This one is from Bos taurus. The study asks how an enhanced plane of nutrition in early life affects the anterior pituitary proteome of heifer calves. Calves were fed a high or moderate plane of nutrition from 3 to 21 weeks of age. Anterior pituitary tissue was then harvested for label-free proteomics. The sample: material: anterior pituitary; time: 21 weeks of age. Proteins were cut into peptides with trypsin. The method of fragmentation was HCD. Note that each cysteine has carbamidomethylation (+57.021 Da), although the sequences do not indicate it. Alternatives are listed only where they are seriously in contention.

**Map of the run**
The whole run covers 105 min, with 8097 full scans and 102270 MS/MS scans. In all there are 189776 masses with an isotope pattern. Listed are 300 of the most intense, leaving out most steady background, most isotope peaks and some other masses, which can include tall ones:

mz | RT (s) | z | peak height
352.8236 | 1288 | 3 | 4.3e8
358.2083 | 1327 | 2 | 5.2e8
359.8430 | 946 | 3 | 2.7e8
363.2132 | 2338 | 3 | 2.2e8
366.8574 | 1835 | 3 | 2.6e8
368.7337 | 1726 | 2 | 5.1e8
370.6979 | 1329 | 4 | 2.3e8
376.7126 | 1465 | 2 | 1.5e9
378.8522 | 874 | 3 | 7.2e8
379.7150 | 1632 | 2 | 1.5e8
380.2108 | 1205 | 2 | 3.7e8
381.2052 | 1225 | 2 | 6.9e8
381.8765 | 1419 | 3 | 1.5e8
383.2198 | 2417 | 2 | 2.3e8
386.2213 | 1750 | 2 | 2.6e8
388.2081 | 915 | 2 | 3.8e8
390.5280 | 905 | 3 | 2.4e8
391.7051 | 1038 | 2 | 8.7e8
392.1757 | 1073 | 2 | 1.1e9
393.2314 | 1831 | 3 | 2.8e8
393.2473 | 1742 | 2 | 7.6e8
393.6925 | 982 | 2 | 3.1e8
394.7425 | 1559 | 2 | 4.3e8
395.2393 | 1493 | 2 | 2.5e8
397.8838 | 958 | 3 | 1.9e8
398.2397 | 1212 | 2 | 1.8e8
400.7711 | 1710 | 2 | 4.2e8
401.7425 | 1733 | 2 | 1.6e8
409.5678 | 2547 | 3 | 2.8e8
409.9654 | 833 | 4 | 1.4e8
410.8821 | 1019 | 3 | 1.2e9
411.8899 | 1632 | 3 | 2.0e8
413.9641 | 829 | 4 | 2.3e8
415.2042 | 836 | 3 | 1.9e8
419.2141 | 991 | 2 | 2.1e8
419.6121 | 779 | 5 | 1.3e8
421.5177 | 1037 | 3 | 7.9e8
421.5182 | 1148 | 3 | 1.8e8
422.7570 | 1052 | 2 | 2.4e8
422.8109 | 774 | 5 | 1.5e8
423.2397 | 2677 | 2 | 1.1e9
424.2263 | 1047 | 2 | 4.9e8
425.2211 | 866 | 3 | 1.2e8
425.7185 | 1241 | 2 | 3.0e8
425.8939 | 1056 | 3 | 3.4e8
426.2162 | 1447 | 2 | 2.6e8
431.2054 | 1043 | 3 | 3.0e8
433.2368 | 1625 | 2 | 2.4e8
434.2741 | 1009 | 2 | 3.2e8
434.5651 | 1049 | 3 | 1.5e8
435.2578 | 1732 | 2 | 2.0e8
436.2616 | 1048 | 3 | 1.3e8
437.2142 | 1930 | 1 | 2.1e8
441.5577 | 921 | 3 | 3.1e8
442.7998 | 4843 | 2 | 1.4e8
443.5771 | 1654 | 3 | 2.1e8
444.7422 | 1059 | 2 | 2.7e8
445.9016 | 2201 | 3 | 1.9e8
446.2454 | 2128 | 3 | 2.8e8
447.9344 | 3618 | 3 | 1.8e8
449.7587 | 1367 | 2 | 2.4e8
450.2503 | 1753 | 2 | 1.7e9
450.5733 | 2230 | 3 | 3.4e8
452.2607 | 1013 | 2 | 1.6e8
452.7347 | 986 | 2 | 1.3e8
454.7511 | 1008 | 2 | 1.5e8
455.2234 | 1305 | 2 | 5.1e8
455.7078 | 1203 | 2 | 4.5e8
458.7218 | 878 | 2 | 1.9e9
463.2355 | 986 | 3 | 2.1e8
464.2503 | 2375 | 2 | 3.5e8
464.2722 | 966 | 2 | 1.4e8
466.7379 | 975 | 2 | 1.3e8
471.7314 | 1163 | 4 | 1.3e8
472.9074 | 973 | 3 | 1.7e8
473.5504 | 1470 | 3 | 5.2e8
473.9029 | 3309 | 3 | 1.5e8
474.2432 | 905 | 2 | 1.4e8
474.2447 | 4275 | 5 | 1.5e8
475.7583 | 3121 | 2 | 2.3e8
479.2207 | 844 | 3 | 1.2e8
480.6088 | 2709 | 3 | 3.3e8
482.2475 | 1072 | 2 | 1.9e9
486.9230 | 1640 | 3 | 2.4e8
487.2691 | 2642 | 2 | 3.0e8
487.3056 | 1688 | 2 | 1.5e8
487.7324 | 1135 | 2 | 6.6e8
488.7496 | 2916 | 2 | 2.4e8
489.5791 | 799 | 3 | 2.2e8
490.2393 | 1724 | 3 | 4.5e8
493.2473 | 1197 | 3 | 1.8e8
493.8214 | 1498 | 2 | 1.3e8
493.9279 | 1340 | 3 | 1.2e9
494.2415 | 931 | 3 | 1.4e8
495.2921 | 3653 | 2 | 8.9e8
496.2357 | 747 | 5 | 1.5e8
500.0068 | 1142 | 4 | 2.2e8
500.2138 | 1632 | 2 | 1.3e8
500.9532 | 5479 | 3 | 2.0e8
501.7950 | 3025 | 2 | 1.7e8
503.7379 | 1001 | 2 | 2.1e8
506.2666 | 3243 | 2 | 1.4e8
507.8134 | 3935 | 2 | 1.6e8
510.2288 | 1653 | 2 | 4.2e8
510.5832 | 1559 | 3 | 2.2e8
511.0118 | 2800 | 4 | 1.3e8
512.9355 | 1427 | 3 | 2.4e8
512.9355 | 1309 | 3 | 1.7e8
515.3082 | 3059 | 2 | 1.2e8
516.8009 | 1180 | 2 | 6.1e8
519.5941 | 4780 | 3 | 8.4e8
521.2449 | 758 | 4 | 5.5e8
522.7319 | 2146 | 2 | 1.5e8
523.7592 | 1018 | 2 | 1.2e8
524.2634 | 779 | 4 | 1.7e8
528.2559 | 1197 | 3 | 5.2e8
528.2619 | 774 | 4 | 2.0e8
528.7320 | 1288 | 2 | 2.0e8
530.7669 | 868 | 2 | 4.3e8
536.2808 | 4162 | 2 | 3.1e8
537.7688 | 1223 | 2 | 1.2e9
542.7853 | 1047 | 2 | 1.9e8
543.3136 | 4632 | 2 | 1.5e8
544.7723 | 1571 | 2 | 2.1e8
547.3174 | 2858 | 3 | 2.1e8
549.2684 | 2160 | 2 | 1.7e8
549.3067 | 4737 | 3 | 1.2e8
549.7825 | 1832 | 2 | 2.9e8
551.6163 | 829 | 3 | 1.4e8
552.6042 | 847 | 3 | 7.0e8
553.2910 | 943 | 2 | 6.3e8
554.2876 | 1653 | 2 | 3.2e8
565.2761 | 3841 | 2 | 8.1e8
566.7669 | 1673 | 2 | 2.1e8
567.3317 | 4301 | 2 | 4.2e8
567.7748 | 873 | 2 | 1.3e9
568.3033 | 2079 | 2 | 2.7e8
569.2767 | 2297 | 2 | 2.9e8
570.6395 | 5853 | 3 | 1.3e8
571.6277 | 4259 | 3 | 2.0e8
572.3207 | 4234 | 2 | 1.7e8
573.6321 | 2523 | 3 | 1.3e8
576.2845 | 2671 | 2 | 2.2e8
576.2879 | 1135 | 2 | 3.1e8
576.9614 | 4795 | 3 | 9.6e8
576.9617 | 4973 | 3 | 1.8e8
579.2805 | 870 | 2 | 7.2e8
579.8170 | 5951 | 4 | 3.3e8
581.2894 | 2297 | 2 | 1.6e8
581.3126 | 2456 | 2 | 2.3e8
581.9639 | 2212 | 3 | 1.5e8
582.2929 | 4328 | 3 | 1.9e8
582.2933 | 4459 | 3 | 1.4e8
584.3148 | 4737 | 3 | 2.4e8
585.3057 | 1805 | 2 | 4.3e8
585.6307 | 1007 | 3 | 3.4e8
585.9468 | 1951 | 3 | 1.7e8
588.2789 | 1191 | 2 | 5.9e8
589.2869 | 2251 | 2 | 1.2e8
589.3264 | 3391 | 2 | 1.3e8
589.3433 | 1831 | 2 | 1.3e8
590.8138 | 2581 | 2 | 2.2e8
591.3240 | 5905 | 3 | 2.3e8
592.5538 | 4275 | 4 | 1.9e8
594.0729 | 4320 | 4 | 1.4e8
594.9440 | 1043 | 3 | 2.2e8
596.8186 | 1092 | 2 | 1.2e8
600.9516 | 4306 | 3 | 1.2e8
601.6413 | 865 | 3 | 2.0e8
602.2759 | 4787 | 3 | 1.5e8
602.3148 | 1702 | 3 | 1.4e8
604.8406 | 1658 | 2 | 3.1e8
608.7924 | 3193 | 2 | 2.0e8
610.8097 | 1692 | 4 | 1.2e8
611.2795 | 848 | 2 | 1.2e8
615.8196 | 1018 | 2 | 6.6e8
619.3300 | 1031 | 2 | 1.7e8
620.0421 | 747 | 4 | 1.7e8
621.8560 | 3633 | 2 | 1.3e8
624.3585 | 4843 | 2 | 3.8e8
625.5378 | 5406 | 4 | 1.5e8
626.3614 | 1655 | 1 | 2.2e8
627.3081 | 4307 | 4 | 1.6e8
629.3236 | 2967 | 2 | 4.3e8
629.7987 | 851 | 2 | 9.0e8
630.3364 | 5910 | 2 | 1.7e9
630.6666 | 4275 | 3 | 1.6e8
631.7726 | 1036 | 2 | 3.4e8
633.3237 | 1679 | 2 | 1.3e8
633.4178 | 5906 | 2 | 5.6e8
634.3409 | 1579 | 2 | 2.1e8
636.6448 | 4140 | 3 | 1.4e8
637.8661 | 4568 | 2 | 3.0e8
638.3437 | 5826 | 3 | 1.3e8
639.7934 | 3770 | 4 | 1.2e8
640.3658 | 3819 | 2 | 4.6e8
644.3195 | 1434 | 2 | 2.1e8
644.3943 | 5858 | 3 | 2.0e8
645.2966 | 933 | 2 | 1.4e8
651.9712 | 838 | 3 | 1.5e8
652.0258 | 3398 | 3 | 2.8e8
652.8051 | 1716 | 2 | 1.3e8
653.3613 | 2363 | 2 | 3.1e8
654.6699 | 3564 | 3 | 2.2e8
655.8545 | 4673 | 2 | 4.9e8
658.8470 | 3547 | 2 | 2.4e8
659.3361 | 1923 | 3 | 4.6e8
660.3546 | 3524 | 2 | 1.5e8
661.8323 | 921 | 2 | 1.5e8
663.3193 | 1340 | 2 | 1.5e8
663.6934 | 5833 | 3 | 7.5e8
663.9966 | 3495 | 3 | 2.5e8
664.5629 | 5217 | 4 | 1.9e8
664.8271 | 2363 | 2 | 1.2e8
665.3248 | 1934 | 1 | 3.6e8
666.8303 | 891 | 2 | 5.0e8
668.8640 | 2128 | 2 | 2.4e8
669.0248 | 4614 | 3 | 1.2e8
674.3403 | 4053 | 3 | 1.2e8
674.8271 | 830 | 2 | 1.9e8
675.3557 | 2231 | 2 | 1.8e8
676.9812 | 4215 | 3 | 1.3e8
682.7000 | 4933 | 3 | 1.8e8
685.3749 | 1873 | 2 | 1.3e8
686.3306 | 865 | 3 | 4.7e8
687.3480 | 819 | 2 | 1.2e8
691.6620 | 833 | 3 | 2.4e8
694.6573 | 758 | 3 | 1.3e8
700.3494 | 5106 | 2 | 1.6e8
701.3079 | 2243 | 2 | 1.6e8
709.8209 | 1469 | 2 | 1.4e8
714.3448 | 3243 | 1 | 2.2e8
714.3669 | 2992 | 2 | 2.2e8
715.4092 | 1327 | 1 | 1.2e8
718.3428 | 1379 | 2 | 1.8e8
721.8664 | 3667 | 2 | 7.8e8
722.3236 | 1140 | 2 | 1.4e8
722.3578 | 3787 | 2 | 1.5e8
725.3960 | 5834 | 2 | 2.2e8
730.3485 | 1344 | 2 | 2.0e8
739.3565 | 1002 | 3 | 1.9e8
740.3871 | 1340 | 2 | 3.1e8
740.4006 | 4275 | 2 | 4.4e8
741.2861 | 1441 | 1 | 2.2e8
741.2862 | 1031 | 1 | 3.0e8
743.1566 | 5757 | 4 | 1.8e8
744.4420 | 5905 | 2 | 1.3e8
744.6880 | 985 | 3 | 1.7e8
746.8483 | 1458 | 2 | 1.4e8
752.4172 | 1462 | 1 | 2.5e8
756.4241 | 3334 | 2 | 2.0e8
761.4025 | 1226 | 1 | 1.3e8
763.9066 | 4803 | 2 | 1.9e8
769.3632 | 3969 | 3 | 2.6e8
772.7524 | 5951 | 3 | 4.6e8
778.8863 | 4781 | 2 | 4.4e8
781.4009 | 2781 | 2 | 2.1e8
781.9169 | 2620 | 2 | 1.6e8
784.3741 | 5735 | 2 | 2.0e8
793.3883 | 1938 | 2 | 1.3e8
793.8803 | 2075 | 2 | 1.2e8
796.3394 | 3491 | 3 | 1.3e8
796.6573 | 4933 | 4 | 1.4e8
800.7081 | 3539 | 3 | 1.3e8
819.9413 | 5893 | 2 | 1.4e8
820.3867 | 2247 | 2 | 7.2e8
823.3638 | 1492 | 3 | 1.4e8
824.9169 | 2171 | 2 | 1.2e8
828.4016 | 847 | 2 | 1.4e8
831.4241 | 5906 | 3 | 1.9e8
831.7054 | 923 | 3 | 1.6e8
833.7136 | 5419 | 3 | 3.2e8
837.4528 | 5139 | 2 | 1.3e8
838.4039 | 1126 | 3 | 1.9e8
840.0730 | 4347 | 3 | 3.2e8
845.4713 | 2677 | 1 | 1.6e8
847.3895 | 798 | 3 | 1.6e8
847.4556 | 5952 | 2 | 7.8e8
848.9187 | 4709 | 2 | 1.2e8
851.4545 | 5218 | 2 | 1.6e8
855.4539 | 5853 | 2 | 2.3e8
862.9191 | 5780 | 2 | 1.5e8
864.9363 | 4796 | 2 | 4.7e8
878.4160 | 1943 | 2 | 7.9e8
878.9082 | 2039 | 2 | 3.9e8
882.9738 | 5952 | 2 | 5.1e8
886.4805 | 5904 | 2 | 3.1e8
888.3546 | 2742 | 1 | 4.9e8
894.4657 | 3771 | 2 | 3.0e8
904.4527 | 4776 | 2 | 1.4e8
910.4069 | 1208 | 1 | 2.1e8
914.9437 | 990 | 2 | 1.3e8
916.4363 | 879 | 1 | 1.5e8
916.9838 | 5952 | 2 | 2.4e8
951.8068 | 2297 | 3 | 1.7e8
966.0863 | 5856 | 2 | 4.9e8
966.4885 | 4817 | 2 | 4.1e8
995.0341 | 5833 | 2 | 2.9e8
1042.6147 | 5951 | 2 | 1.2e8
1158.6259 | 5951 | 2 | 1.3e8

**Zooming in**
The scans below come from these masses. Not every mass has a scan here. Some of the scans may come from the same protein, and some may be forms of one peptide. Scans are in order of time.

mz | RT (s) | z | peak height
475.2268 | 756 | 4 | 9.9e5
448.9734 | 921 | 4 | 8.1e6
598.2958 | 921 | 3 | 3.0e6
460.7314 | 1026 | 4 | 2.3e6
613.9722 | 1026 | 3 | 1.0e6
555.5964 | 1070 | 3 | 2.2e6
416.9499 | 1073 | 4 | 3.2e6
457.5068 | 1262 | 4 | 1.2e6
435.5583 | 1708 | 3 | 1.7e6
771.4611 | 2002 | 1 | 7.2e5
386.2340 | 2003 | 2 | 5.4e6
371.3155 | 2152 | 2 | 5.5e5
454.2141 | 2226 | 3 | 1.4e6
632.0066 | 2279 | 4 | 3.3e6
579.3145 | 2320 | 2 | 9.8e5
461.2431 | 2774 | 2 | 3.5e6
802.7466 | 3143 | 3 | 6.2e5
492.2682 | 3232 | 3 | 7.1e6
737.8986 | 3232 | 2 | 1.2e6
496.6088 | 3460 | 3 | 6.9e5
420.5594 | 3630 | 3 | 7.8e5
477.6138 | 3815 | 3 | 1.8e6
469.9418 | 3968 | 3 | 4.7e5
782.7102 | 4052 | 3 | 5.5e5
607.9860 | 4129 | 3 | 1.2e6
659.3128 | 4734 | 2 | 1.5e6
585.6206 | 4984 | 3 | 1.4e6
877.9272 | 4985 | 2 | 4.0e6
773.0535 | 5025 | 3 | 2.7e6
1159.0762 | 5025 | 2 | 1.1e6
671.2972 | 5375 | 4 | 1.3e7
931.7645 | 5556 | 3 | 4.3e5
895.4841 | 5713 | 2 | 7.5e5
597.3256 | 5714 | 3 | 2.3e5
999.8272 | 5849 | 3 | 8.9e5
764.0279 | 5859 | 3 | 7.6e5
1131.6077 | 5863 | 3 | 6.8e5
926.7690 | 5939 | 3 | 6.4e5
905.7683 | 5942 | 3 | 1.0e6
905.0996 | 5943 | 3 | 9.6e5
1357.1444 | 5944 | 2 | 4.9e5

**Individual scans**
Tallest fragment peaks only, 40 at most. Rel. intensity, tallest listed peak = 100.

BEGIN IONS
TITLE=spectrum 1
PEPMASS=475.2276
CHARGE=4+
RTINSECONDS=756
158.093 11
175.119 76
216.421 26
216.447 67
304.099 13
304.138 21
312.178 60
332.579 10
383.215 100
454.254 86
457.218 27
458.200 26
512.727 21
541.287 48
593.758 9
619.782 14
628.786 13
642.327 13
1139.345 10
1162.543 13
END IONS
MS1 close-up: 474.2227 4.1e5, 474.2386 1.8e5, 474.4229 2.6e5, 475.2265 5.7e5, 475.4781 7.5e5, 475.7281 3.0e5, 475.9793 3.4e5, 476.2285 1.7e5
Peak labels: y1 175.119 | y2 312.178 | y3 383.215 | y4 454.254 | y5 541.287 | y6 642.327 | b5 457.218 | b12²⁺ 628.786 | y1-NH3 158.093 | b10-H2O²⁺ 512.727 | b12-H2O²⁺ 619.782 | ADRD internal 458.200
Best hit: EGGGRADRDQVDTSAAHR (prob. 0.90)
From: Dystonin (DST, A0AAA9SCC2)

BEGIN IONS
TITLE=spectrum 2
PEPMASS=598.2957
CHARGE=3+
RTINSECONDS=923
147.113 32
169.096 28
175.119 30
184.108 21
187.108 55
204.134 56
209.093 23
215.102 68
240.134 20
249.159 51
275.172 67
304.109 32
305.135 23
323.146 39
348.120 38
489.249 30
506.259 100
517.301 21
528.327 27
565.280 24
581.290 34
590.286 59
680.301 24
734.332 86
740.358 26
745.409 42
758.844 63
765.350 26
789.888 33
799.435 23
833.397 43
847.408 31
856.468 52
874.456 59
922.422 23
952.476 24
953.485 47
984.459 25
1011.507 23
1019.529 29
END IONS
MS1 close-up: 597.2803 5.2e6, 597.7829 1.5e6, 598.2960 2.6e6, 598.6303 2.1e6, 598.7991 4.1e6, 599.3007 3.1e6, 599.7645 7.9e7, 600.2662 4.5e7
Peak labels: y1 147.113 | y4 528.327 | y7 799.435 | y8 856.468 | y9 1019.529 | y13²⁺ 740.358 | y14²⁺ 789.888 | y15²⁺ 847.408 | b2 215.102 | a2 187.108
Best hit: VDVEGHHYGPSSPQRK (prob. 0.99)
From: Glycerophosphocholine choline phosphodiesterase ENPP6 (ENPP6, F1N5C8)

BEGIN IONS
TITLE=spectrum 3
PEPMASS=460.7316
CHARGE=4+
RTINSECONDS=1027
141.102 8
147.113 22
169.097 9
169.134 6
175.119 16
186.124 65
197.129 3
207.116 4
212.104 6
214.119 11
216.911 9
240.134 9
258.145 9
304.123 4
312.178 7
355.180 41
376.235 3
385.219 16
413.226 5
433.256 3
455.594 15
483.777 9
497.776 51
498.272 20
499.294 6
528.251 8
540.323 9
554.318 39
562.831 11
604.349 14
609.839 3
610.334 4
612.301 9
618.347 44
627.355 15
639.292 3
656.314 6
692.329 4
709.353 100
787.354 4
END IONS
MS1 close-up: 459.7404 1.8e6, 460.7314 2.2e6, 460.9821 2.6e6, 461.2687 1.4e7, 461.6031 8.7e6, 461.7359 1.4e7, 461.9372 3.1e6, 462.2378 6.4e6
Peak labels: y1 175.119 | y2 312.178 | y3 413.226 | y3²⁺ 207.116 | y4 528.251 | y5 656.314 | y6 787.354 | b2 212.104 | y5-NH3 639.292
Best hit: NPVHNGHALLMQDTHR (prob. 0.90)
From: Bifunctional 3'-phosphoadenosine 5'-phosphosulfate synthase 1 (PAPSS1, A0A3Q1MH62)

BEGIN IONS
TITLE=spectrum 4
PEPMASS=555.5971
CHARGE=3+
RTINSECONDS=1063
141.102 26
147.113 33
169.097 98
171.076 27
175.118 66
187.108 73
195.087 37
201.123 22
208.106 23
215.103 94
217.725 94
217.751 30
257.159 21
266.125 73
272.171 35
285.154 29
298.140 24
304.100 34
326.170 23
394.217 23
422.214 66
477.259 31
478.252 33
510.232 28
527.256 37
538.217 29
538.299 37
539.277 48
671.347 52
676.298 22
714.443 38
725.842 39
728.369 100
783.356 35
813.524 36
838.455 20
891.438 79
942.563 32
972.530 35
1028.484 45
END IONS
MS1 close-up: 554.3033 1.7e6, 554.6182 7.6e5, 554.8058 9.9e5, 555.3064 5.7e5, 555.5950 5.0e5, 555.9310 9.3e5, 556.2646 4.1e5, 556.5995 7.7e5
Relative to scan 2, this peptide measures about 128.10 Da lighter. Shared peaks include scan 2's b2. Moved by the same mass, divided by the ion's charge: scan 2's y7 to 671.347 (y6 here), y8 to 728.369 (y7 here), y9 to 891.438 (y8 here), y13²⁺ to 676.298 (y12²⁺ here), y14²⁺ to 725.842 (y13²⁺ here).
Peak labels: y1 175.118 | y6 671.347 | y7 728.369 | y8 891.438 | y9 1028.484 | y12²⁺ 676.298 | y13²⁺ 725.842 | y14²⁺ 783.356 | b2 215.103 | a2 187.108
Best hit: VDVEGHHYGPSSPQR (prob. 0.99)
From: Glycerophosphocholine choline phosphodiesterase ENPP6 (ENPP6, F1N5C8)

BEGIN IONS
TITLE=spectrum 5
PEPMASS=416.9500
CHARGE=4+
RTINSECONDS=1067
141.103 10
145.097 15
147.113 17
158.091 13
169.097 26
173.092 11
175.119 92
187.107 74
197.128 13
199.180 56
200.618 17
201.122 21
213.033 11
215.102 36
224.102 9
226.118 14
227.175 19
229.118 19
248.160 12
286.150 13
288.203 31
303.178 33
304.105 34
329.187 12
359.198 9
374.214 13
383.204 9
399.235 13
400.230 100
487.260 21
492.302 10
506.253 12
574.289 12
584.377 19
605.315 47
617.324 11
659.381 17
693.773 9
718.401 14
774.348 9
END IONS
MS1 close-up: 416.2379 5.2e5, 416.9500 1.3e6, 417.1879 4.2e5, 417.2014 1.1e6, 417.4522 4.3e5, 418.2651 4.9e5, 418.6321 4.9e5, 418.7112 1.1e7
Peak labels: y1 175.119 | y2 303.178 | y3 400.230 | y3²⁺ 200.618 | y4 487.260 | y5 574.289 | b2 215.102 | b7 774.348 | y1-NH3 158.091 | y2-NH3 286.150 | y3-NH3 383.204 | a2 187.107 | VE-CO internal 201.122 | PQ internal 226.118 | VE internal 229.118
Best hit: VDVEGHHYGPSSPQR (prob. 0.99)
From: Glycerophosphocholine choline phosphodiesterase ENPP6 (ENPP6, F1N5C8)

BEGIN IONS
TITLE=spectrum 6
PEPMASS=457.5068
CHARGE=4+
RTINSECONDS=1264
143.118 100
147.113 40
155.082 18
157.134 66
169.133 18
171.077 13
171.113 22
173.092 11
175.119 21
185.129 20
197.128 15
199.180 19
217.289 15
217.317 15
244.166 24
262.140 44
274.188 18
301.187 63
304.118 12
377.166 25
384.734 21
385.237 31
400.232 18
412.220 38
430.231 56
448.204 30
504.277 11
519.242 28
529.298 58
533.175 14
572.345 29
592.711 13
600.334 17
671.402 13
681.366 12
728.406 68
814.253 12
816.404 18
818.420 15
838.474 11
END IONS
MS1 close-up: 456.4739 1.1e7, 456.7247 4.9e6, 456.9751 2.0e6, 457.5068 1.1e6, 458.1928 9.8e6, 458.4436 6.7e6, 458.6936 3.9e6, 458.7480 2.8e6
Peak labels: -
Best hit: unassigned

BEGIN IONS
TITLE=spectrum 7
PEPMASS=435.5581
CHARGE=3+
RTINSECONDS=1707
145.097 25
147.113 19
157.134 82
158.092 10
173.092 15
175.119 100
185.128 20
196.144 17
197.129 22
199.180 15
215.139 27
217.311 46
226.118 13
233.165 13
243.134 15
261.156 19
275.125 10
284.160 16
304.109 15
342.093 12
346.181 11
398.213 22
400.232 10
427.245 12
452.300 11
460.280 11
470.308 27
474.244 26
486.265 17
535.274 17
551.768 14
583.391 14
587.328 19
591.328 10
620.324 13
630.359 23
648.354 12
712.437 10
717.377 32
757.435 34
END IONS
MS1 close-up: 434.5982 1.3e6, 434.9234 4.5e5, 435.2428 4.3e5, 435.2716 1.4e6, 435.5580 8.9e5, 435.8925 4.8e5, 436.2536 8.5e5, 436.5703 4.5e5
Peak labels: y1 147.113 | y2 261.156 | y3 398.213 | y4 535.274 | y5 648.354 | b2 185.128 | y9-H2O²⁺ 551.768 | a2 157.134
Best hit: ALEDDILHHNK (prob. 0.99)
From: Dystonin (DST, A0AAA9SCC2)
Probably mixed in: IGLIQGNR, charge 2, m/z 435.76; its peaks: y1 175.119 | y3 346.181 | y4 474.244 | y5 587.328 | y7 757.435

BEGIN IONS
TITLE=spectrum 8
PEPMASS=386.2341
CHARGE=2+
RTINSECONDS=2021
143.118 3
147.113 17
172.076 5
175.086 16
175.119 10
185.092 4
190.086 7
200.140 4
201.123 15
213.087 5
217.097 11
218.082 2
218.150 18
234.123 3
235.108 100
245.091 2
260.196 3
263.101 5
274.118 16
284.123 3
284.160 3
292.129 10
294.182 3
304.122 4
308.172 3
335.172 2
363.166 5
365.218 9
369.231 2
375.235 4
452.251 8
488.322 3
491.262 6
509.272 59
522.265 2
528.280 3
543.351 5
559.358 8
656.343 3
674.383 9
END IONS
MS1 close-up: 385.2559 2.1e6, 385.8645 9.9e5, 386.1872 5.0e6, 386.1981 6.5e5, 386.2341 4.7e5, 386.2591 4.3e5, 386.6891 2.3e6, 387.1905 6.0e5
Peak labels: y1 147.113 | y2 260.196 | y5 543.351 | a2 201.123
Best hit: DISPVLK (prob. 0.90)
From: Adenine phosphoribosyltransferase (APRT, Q56JW4)

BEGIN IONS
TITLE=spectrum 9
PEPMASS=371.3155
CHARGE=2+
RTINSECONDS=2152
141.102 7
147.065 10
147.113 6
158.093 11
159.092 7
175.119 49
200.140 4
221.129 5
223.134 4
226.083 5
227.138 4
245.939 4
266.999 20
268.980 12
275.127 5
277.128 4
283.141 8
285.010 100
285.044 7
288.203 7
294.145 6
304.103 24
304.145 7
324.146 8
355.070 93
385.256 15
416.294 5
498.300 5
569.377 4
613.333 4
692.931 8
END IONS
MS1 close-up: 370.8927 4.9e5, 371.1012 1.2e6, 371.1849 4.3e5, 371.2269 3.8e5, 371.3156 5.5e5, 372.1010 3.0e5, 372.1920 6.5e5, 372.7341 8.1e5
Peak labels: -
Best hit: no peptide assigned

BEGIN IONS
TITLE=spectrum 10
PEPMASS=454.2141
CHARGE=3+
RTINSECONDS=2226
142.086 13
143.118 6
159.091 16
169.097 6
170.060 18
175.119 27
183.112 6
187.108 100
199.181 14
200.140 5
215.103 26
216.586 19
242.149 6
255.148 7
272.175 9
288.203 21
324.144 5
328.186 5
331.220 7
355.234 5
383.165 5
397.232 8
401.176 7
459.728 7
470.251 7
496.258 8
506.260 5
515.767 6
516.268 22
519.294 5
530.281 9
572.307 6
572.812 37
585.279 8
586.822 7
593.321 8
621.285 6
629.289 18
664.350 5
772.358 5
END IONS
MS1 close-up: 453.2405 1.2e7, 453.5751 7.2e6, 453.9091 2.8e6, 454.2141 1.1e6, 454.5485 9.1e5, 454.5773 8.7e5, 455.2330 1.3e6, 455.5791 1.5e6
Peak labels: y3 470.251 | y4 585.279 | b3 401.176 | b5 629.289 | b3-H2O 383.165 | b4-H2O 496.258 | Imm-W 159.091
Best hit: ERDLDFDWHK (prob. 0.90)
From: Dystonin (DST, A0AAA9SCC2)

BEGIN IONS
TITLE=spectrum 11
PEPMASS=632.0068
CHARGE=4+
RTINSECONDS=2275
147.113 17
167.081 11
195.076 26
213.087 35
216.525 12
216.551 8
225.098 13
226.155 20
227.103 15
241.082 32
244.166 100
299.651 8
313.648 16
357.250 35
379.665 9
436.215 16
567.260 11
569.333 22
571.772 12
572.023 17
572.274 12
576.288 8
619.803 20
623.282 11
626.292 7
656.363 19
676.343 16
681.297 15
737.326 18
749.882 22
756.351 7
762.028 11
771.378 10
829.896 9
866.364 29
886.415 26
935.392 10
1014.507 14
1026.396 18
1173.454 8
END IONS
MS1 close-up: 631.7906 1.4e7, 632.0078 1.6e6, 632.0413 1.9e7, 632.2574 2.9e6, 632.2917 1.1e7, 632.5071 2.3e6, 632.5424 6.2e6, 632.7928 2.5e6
Peak labels: y4 436.215 | y5 567.260 | y6 681.297
Best hit: GPPSHGGHMDDGGYSMNFNMSSSR (prob. 0.60)
From: RNA binding motif protein X-linked (RBMX, D3JUI8), if the peptide is right

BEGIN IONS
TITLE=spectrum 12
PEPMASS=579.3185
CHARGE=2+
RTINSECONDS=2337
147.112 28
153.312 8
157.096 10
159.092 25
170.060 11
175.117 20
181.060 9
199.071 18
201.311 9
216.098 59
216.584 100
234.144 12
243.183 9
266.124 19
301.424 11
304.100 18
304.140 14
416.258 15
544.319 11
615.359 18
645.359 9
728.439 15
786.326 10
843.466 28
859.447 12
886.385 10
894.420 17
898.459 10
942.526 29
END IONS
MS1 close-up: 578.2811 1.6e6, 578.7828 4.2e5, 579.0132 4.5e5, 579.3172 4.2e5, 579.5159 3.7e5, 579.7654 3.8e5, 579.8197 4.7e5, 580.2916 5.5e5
Peak labels: y1 175.117 | y4 416.258 | y5 544.319 | y6 615.359 | y7 728.439 | y8 843.466 | y9 942.526 | b2 216.098 | b2-NH3 199.071
Best hit: SQVDLAQGLAR (prob. 0.99)
From: Dystonin (DST, A0AAA9SCC2)

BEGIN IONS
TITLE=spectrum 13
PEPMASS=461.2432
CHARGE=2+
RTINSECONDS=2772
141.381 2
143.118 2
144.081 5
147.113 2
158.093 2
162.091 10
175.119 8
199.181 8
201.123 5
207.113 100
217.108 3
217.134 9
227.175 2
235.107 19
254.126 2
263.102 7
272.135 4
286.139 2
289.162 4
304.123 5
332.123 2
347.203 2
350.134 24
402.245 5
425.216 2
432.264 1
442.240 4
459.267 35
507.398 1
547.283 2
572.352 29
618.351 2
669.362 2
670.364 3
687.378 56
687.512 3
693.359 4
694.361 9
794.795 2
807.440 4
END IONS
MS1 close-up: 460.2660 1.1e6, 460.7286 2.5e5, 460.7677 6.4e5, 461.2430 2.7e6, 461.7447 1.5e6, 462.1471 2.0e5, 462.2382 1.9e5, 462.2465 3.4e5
Peak labels: y1 175.119 | y2 289.162 | y3 402.245 | y4 459.267 | y5 572.352 | y6 687.378 | b2 235.107 | b3 350.134 | y1-NH3 158.093 | y2-NH3 272.135 | y4-NH3 442.240 | y6-H2O 669.362 | b3-H2O 332.123 | a2 207.113 | FD internal 263.102 | DLG internal 286.139
Best hit: SFDLGINR (prob. 0.99)
From: Glycerophosphocholine choline phosphodiesterase ENPP6 (ENPP6, F1N5C8)

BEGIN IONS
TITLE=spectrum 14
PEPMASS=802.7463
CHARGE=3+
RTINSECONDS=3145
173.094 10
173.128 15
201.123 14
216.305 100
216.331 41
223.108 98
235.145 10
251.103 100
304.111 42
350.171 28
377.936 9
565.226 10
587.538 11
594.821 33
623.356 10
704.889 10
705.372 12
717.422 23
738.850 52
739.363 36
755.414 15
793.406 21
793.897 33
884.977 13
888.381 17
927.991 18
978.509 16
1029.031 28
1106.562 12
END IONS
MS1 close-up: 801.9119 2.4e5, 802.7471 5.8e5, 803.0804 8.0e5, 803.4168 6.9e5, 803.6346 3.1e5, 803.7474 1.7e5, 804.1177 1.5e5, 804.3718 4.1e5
Peak labels: y12²⁺ 623.356 | y13²⁺ 704.889 | y14²⁺ 755.414 | y17²⁺ 927.991 | y18²⁺ 978.509 | y19²⁺ 1029.031 | b2 251.103 | b3 350.171 | a2 223.108
Best hit: SYVTTSTR[+0.9840]TYSLGSALRPTTSR (prob. 0.40)
From: Vimentin (VIM, P48616), if the peptide is right

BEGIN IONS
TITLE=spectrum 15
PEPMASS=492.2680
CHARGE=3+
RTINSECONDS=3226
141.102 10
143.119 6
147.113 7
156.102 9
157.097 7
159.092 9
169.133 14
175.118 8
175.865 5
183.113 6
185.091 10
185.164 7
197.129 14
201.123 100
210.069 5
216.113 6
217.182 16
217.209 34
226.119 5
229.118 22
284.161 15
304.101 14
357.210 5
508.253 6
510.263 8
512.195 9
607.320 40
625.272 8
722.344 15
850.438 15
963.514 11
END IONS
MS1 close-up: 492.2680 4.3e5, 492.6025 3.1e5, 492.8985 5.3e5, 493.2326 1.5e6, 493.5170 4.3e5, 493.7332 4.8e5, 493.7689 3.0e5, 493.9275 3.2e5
Peak labels: y1 175.118 | y4 510.263 | y5 607.320 | y6 722.344 | y7 850.438 | y8 963.514 | b2 229.118 | a2 201.123 | SP-CO internal 157.097 | PV-CO internal 169.133 | SP internal 185.091 | PV internal 197.129 | SPV internal 284.161 | LKD internal 357.210
Best hit: DISPVLKDPTSFR (prob. 0.99)
From: Adenine phosphoribosyltransferase (APRT, Q56JW4)

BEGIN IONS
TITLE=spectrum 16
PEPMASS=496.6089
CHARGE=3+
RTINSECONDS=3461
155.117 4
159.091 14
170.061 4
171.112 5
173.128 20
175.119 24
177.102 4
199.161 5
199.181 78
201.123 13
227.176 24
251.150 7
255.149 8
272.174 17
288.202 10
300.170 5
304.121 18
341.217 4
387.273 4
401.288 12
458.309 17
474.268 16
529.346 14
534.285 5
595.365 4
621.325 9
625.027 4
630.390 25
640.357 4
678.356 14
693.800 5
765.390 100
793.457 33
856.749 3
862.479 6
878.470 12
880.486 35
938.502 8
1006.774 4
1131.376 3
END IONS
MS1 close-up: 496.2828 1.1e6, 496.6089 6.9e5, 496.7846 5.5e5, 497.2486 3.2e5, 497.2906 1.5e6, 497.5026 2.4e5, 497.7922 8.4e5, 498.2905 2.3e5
Peak labels: y1 175.119 | y2 288.202 | y3 387.273 | y4 458.309 | y5 595.365 | y8 938.502 | b2 300.170 | a2 272.174 | Imm-W 159.091
Best hit: WLLHDEVHAVLR (prob. 0.99)
From: Protein rogdi homolog (ROGDI, Q148F6)

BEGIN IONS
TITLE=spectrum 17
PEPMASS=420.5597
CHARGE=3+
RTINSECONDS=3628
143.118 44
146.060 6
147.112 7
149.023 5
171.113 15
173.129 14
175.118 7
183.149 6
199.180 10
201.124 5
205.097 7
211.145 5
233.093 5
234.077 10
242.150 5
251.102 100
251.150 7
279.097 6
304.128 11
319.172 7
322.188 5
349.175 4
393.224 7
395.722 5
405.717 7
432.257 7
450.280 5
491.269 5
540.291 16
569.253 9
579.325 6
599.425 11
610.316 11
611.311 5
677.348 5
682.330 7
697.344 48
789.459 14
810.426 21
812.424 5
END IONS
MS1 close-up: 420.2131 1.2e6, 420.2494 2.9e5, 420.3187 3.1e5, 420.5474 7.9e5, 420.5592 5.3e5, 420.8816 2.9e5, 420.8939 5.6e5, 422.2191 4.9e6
Peak labels: y1 175.118 | y2 322.188 | y3 393.224 | y4 540.291 | y5 677.348 | y6²⁺ 395.722
Best hit: NNQLLHFAFR (prob. 0.90)
From: Protein rogdi homolog (ROGDI, Q148F6)

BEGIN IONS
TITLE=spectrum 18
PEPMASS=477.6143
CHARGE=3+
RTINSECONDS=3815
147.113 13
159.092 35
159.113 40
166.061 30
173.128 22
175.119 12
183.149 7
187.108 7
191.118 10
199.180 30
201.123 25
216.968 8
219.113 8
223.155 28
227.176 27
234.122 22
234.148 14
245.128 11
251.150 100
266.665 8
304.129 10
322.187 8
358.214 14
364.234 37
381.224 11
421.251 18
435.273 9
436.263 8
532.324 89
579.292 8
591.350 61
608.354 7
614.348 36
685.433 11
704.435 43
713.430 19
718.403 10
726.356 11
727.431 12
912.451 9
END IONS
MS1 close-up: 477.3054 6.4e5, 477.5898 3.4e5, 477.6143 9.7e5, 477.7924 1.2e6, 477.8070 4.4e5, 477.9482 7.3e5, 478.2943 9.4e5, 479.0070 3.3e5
Peak labels: y1 175.119 | y2 322.187 | y3 435.273 | y4 532.324 | y4²⁺ 266.665 | y5 718.403 | b6 713.430 | a6 685.433 | PIF internal 358.214 | Imm-W 159.092
Best hit: RKVESLWPIFR (prob. 0.99)
From: Protein BUD31 homolog (BUD31, Q2NKU3)

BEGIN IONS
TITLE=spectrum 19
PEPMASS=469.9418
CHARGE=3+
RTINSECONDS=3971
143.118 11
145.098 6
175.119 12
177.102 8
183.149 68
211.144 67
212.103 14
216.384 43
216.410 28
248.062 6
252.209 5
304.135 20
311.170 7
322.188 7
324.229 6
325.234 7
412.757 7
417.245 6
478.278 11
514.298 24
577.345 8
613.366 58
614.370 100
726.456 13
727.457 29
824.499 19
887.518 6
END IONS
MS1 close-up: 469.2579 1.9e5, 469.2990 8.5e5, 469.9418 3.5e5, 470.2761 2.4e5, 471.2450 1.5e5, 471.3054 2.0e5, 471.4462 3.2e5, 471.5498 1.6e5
Peak labels: y4 417.245 | y5 514.298 | b3 322.188 | b5 478.278 | b6 577.345
Best hit: AIHVGVIGFPNVGK (prob. 0.90)
From: Guanine nucleotide-binding protein-like 3 (GNL3, E1BMI6)

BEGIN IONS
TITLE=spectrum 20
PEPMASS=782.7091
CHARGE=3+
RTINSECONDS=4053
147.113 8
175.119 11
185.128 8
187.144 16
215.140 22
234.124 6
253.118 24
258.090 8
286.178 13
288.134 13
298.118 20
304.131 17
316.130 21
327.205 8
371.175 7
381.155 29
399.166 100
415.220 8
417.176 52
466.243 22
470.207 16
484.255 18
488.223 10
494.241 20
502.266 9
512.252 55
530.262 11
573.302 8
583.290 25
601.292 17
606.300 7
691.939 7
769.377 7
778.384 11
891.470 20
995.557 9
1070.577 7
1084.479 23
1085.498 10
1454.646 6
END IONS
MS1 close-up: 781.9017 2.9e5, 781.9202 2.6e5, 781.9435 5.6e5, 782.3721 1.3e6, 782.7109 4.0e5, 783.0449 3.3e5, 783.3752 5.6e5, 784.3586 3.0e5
Peak labels: -
Best hit: none found

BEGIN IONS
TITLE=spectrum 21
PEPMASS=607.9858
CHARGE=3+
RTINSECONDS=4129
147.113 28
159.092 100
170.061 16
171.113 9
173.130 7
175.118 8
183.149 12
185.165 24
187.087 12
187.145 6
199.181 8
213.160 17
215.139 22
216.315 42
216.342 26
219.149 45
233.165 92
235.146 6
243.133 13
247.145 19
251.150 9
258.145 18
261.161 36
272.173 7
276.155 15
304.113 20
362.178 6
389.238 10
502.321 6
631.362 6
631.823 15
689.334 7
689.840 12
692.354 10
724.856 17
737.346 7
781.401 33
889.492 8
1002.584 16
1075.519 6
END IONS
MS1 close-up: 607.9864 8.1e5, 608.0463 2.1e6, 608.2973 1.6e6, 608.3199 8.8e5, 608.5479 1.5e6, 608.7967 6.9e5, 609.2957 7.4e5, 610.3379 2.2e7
Peak labels: y1 175.118 | y2 272.173 | y12²⁺ 631.823 | y13²⁺ 689.334 | y14²⁺ 724.856 | y15²⁺ 781.401 | b2 261.161 | a2 233.165 | y13²⁺ 13C 689.840
Best hit: FILADGATQGMAAFRPR (prob. 0.90)
From: Dystonin (DST, A0AAA9SCC2)

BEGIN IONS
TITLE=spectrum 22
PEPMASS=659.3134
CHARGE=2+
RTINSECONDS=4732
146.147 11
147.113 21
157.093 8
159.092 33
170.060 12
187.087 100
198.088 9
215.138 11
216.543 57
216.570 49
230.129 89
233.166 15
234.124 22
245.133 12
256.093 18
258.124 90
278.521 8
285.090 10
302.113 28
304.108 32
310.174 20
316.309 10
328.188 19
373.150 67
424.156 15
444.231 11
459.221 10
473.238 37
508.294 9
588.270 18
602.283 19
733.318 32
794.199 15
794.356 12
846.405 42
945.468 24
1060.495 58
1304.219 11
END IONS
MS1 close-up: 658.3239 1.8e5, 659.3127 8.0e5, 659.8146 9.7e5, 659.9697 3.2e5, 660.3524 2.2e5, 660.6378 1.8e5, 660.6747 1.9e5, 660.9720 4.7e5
Peak labels: y1 147.113 | y2 310.174 | y3 473.238 | y4 602.283 | y5 733.318 | y6 846.405 | y7 945.468 | y8 1060.495 | b2 258.124 | b3 373.150 | a2 230.129 | LM internal 245.133 | WD internal 302.113 | DVL internal 328.188 | MEY internal 424.156 | Imm-W 159.092
Best hit: AWDVLMEYYK (prob. 0.99)
From: Bifunctional 3'-phosphoadenosine 5'-phosphosulfate synthase 1 (PAPSS1, A0A3Q1MH62)

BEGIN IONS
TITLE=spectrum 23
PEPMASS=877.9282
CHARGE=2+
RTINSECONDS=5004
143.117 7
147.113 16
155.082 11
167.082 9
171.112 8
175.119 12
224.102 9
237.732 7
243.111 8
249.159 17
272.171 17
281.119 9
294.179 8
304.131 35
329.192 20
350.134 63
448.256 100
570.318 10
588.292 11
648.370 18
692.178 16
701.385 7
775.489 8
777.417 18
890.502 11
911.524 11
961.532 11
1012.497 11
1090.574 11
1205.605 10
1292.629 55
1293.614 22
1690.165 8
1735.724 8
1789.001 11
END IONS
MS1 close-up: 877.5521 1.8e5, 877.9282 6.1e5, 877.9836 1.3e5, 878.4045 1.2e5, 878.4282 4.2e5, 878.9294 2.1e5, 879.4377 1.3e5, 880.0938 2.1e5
Peak labels: y1 147.113 | y2 294.179 | y4 448.256 | y6 648.370 | y7 777.417 | y8 890.502 | y9 961.532 | y10 1090.574 | y11 1205.605 | y12 1292.629 | b3 350.134 | PG internal 155.082
Best hit: ADYISDEALESLPGFK (prob. 0.99)
From: Glycerophosphocholine choline phosphodiesterase ENPP6 (ENPP6, F1N5C8)

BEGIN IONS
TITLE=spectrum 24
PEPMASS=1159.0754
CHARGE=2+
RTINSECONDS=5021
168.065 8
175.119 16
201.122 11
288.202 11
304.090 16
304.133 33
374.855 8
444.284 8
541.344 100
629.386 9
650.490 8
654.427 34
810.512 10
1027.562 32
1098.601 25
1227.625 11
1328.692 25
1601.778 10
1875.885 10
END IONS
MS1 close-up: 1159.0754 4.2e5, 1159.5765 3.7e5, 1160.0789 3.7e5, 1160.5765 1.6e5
Peak labels: y1 175.119 | y2 288.202 | y4 444.284 | y5 541.344 | y6 654.427 | y8 810.512 | y10 1027.562 | y11 1098.601 | y12 1227.625 | y13 1328.692 | y15 1601.778 | y17 1875.885 | b2 201.122
Best hit: LSLQNCCLTEAGCGVLPGVLR (prob. 0.99)
From: Ribonuclease inhibitor (RNH1, A0AAA9SSX1)

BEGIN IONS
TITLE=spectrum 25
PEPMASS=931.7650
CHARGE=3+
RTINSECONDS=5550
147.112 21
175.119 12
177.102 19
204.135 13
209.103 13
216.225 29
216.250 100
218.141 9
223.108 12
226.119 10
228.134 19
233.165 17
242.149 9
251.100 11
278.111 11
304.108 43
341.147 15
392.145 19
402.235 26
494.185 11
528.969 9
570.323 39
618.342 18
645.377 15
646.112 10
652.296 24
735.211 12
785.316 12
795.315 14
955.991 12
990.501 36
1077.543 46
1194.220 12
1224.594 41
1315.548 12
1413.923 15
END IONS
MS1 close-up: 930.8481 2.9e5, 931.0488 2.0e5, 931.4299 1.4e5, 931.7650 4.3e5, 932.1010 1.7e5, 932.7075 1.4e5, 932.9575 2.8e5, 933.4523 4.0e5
Peak labels: y1 147.112 | y5 618.342 | y9 990.501 | y10 1077.543 | y11 1224.594 | b3 392.145 | b5 652.296
Best hit: FEDFLEDSQESQIFSGSDITQLEK isolated at M+1 (prob. 0.90)
From: Dystonin (DST, A0AAA9SCC2)

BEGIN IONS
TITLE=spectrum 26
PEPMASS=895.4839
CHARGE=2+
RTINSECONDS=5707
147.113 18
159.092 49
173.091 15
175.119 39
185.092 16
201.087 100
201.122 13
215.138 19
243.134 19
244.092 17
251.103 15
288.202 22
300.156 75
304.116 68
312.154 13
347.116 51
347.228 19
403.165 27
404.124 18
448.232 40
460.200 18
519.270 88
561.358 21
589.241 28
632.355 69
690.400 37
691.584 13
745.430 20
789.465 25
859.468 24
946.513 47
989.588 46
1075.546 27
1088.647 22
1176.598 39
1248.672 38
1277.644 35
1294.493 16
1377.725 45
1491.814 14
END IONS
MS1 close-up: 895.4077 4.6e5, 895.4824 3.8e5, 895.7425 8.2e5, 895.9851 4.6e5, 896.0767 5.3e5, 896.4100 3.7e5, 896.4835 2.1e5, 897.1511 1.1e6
Peak labels: y1 147.113 | y3 347.228 | y5 561.358 | y6 690.400 | y7 789.465 | y9 989.588 | y10 1088.647 | y11 1248.672 | y12 1377.725 | b2 201.087 | b3 300.156 | a2 173.091 | LEC internal 403.165
Best hit: AEVLECVSLVELTSLK (prob. 0.99)
From: Adenine phosphoribosyltransferase (APRT, Q56JW4)

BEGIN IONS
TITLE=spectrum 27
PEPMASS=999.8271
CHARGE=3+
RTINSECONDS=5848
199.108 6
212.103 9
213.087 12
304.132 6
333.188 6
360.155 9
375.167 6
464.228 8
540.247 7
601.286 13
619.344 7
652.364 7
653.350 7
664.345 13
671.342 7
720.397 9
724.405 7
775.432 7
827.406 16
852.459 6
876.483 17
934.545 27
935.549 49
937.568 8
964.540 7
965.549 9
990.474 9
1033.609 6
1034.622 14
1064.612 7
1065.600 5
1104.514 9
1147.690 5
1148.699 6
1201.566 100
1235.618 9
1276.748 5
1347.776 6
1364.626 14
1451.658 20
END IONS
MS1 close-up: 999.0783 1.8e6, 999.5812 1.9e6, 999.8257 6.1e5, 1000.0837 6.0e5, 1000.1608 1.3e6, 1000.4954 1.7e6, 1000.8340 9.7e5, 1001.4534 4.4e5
Peak labels: y3 333.188 | y4 464.228 | y6 664.345 | y7 827.406 | y8 990.474 | y9 1104.514 | y10 1201.566 | y10²⁺ 601.286 | y11 1364.626 | y12 1451.658 | b7 775.432 | b8 876.483 | b11 1235.618 | TP internal 199.108 | PN internal 212.103 | PD internal 213.087 | PDF internal 360.155 | YPN internal 375.167 | PDFPTL internal 671.342
Best hit: GVKVDYLTPDFPTLSYPNYYSLMTGR (prob. 0.90)
From: Glycerophosphocholine choline phosphodiesterase ENPP6 (ENPP6, F1N5C8)
Probably mixed in: LDPAALAAQLVPAPAPAAALR, charge 2, m/z 999.08; its peaks: b7 652.364 | y10 934.545 | b10 964.540 | y11 1033.609

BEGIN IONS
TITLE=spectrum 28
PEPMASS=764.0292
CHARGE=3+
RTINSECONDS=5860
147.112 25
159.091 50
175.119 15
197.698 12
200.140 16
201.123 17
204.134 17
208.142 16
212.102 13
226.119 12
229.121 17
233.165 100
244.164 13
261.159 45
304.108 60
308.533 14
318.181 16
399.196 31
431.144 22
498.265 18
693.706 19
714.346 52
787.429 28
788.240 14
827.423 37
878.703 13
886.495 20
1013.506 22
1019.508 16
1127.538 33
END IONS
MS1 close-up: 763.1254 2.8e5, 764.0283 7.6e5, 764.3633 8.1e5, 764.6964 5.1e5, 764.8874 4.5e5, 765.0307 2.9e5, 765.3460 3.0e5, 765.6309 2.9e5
Peak labels: y1 147.112 | y3 399.196 | y4 498.265 | y6 714.346 | y7 827.423 | y8 1013.506 | y9 1127.538 | b2 261.159 | b3 318.181 | a2 233.165 | LS internal 201.123 | Imm-W 159.091
Best hit: IFGEDEVELMNWLSEVHDK (prob. 0.99)
From: Dystonin (DST, A0AAA9SCC2)

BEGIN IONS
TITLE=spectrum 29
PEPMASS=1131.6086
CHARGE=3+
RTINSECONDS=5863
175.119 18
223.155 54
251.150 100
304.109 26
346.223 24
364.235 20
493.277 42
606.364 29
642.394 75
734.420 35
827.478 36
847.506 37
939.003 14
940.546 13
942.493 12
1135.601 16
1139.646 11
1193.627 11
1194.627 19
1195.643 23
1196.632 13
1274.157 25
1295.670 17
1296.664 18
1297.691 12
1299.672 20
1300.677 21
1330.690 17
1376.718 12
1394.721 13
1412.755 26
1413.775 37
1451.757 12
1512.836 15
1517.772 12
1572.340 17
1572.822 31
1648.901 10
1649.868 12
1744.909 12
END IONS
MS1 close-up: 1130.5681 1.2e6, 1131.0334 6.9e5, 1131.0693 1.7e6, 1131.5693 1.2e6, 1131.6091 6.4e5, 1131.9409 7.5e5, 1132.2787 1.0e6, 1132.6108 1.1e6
Peak labels: y1 175.119 | y6 642.394 | y8 827.478 | y9 940.546 | y11 1139.646 | y12 1299.672 | y13 1412.755 | y15 1648.901 | b2 251.150 | b3 364.235 | b4 493.277 | b5 606.364 | b6 734.420 | b7 847.506 | b10 1135.601 | b14 1517.772 | b17 1744.909 | b3-H2O 346.223 | a2 223.155 | y12 13C 1300.677
Best hit: HLLELQLSSNPLGDAGVHVLCQALGQPGTVLR (prob. 0.99)
From: Ribonuclease inhibitor (RNH1, A0AAA9SSX1)

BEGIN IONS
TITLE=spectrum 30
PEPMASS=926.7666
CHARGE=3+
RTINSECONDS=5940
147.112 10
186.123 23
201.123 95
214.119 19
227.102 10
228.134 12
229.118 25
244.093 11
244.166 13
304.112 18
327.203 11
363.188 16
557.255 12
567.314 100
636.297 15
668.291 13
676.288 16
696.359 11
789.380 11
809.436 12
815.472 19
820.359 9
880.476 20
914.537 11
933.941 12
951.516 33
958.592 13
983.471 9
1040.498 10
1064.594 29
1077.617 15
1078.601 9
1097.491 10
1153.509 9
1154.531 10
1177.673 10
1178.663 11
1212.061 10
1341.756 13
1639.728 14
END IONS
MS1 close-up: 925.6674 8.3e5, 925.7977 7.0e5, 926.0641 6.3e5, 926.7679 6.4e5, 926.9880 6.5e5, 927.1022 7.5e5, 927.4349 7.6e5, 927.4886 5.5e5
Peak labels: y1 147.112 | y3 363.188 | y5 636.297 | y10 1153.509 | y14 1639.728 | y14²⁺ 820.359 | b2 229.118 | a2 201.123 | LNV internal 327.203
Best hit: DLQDDLNVIIFSDHGMTDISWTDK (prob. 0.90)
From: Glycerophosphocholine choline phosphodiesterase ENPP6 (ENPP6, F1N5C8)

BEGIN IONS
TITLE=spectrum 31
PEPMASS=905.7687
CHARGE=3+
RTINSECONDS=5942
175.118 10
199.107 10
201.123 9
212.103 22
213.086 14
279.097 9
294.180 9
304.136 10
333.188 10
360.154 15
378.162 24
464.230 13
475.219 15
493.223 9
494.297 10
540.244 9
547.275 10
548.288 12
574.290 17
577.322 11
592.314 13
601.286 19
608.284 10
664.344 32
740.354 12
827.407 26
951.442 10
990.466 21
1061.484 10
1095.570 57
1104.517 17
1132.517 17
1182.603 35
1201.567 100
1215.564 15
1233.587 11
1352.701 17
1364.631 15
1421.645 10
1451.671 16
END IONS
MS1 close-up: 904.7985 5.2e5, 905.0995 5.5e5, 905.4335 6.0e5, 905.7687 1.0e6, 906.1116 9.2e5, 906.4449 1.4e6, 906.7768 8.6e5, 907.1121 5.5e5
Peak labels: y1 175.118 | y3 333.188 | y4 464.230 | y5 577.322 | y6 664.344 | y7 827.407 | y8 990.466 | y9 1104.517 | y10 1201.567 | y10²⁺ 601.286 | y11 1364.631 | y12 1451.671 | y18²⁺ 1061.484 | b3 378.162 | b8 951.442 | b3-H2O 360.154 | b5-H2O 574.290 | TP internal 199.107 | LS internal 201.123 | PN internal 212.103 | PD internal 213.086 | DY internal 279.097
Best hit: VDYLTPDFPTLSYPNYYSLMTGR isolated at M+2 (prob. 0.99)
From: Glycerophosphocholine choline phosphodiesterase ENPP6 (ENPP6, F1N5C8)

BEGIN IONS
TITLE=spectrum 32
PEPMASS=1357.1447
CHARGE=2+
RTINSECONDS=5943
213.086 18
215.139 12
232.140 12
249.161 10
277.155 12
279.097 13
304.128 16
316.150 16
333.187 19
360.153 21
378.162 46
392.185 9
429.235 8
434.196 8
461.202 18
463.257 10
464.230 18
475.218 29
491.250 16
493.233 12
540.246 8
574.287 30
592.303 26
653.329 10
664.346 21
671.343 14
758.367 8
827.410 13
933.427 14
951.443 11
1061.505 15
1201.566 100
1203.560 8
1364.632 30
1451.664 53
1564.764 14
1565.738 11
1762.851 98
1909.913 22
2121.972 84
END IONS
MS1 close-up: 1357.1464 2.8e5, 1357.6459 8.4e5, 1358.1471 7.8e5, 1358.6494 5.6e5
Compared with scan 27, the neutral mass is about 284.18 Da lighter. The peaks in common include scan 27's y3, y4, y6, y7, y10, y11 and y12. Shifted by that mass: that scan's b7 to 491.250 (b4 here), b8 to 592.303 (b5 here), b11 to 951.443 (b8 here).
Peak labels: y2 232.140 | y3 333.187 | y4 464.230 | y6 664.346 | y7 827.410 | y10 1201.566 | y11 1364.632 | y12 1451.664 | y13 1564.764 | y15 1762.851 | y16 1909.913 | y18 2121.972 | y18²⁺ 1061.505 | b3 378.162 | b4 491.250 | b5 592.303 | b8 951.443 | b3-H2O 360.153 | b5-H2O 574.287 | b6-H2O 671.343 | b8-H2O 933.427 | a4 463.257 | PD internal 213.086 | LT internal 215.139 | YL-CO internal 249.161 | YL internal 277.155 | DY internal 279.097 | DYL internal 392.185 | TPDF internal 461.202 | DYLT internal 493.233
Best hit: VDYLTPDFPTLSYPNYYSLMTGR (prob. 0.99)
From: Glycerophosphocholine choline phosphodiesterase ENPP6 (ENPP6, F1N5C8)

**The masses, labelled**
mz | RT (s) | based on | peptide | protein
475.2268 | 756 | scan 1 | EGGGRADRDQVDTSAAHR | DST
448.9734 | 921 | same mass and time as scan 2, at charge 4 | VDVEGHHYGPSSPQRK | ENPP6
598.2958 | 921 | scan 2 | VDVEGHHYGPSSPQRK | ENPP6
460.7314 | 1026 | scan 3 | NPVHNGHALLMQDTHR | PAPSS1
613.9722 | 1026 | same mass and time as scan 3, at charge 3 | NPVHNGHALLMQDTHR | PAPSS1
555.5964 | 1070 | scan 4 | VDVEGHHYGPSSPQR | ENPP6
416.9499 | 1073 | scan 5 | VDVEGHHYGPSSPQR | ENPP6
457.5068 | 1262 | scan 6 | unknown | -
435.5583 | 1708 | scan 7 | ALEDDILHHNK | DST
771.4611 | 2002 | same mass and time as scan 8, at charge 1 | DISPVLK | APRT
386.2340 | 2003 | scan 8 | DISPVLK | APRT
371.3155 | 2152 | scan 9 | unknown | -
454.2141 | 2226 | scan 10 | ERDLDFDWHK | DST
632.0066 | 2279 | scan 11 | GPPSHGGHMDDGGYSMNFNMSSSR (uncertain) | RBMX, if the peptide is right
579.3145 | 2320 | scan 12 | SQVDLAQGLAR | DST
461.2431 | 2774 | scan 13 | SFDLGINR | ENPP6
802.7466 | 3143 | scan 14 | SYVTTSTR[+0.9840]TYSLGSALRPTTSR (only a guess) | VIM, if the peptide is right
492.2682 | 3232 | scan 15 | DISPVLKDPTSFR | APRT
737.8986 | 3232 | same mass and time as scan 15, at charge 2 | DISPVLKDPTSFR | APRT
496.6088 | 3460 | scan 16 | WLLHDEVHAVLR | ROGDI
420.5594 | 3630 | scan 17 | NNQLLHFAFR | ROGDI
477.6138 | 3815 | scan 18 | RKVESLWPIFR | BUD31
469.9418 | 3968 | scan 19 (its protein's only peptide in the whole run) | AIHVGVIGFPNVGK | GNL3 (rests on one peptide)
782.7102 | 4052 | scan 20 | unknown | -
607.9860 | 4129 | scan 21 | FILADGATQGMAAFRPR | DST
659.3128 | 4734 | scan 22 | AWDVLMEYYK | PAPSS1
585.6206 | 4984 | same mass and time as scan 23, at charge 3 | ADYISDEALESLPGFK | ENPP6
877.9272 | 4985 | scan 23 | ADYISDEALESLPGFK | ENPP6
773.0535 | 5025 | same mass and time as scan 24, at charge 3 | LSLQNCCLTEAGCGVLPGVLR | RNH1
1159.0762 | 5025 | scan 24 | LSLQNCCLTEAGCGVLPGVLR | RNH1
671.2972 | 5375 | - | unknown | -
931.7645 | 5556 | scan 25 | FEDFLEDSQESQIFSGSDITQLEK isolated at M+1 | DST
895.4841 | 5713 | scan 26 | AEVLECVSLVELTSLK | APRT
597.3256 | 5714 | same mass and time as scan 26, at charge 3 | AEVLECVSLVELTSLK | APRT
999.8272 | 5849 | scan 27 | GVKVDYLTPDFPTLSYPNYYSLMTGR | ENPP6
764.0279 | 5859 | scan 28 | IFGEDEVELMNWLSEVHDK | DST
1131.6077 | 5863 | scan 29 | HLLELQLSSNPLGDAGVHVLCQALGQPGTVLR | RNH1
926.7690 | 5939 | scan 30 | DLQDDLNVIIFSDHGMTDISWTDK | ENPP6
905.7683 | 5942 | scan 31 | VDYLTPDFPTLSYPNYYSLMTGR isolated at M+2 | ENPP6
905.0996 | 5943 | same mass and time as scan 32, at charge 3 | VDYLTPDFPTLSYPNYYSLMTGR | ENPP6
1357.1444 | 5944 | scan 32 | VDYLTPDFPTLSYPNYYSLMTGR | ENPP6

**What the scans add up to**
- Scans 1, 7, 10, 12, 21, 25 and 28: 7 peptides of Dystonin (DST, A0AAA9SCC2). These scans cover residues 1112-1135, 1348-1357, 4077-4094, 5198-5208, 5628-5638, 5696-5714 and 7446-7462 of its 7665 residues.
- Scans 2, 4, 5, 13, 23, 27, 30, 31 and 32: 7 peptides of Glycerophosphocholine choline phosphodiesterase ENPP6 (ENPP6, F1N5C8). These scans cover residues 36-51, 57-82, 102-109, 192-207 and 228-251 of its 445 residues.
- Scans 3 and 22: 2 peptides of Bifunctional 3'-phosphoadenosine 5'-phosphosulfate synthase 1 (PAPSS1, A0A3Q1MH62). These scans cover residues 434-449 and 622-631 of its 636 residues.
- Scans 8, 15 and 26: 3 peptides of Adenine phosphoribosyltransferase (APRT, Q56JW4). These scans cover residues 28-40 and 148-163 of its 180 residues.
- Scans 16 and 17: 2 peptides of Protein rogdi homolog (ROGDI, Q148F6). These scans cover residues 21-32 and 94-103 of its 287 residues.
- Scans 24 and 29: 2 peptides of Ribonuclease inhibitor (RNH1, A0AAA9SSX1). These scans cover residues 159-179 and 411-442 of its 530 residues.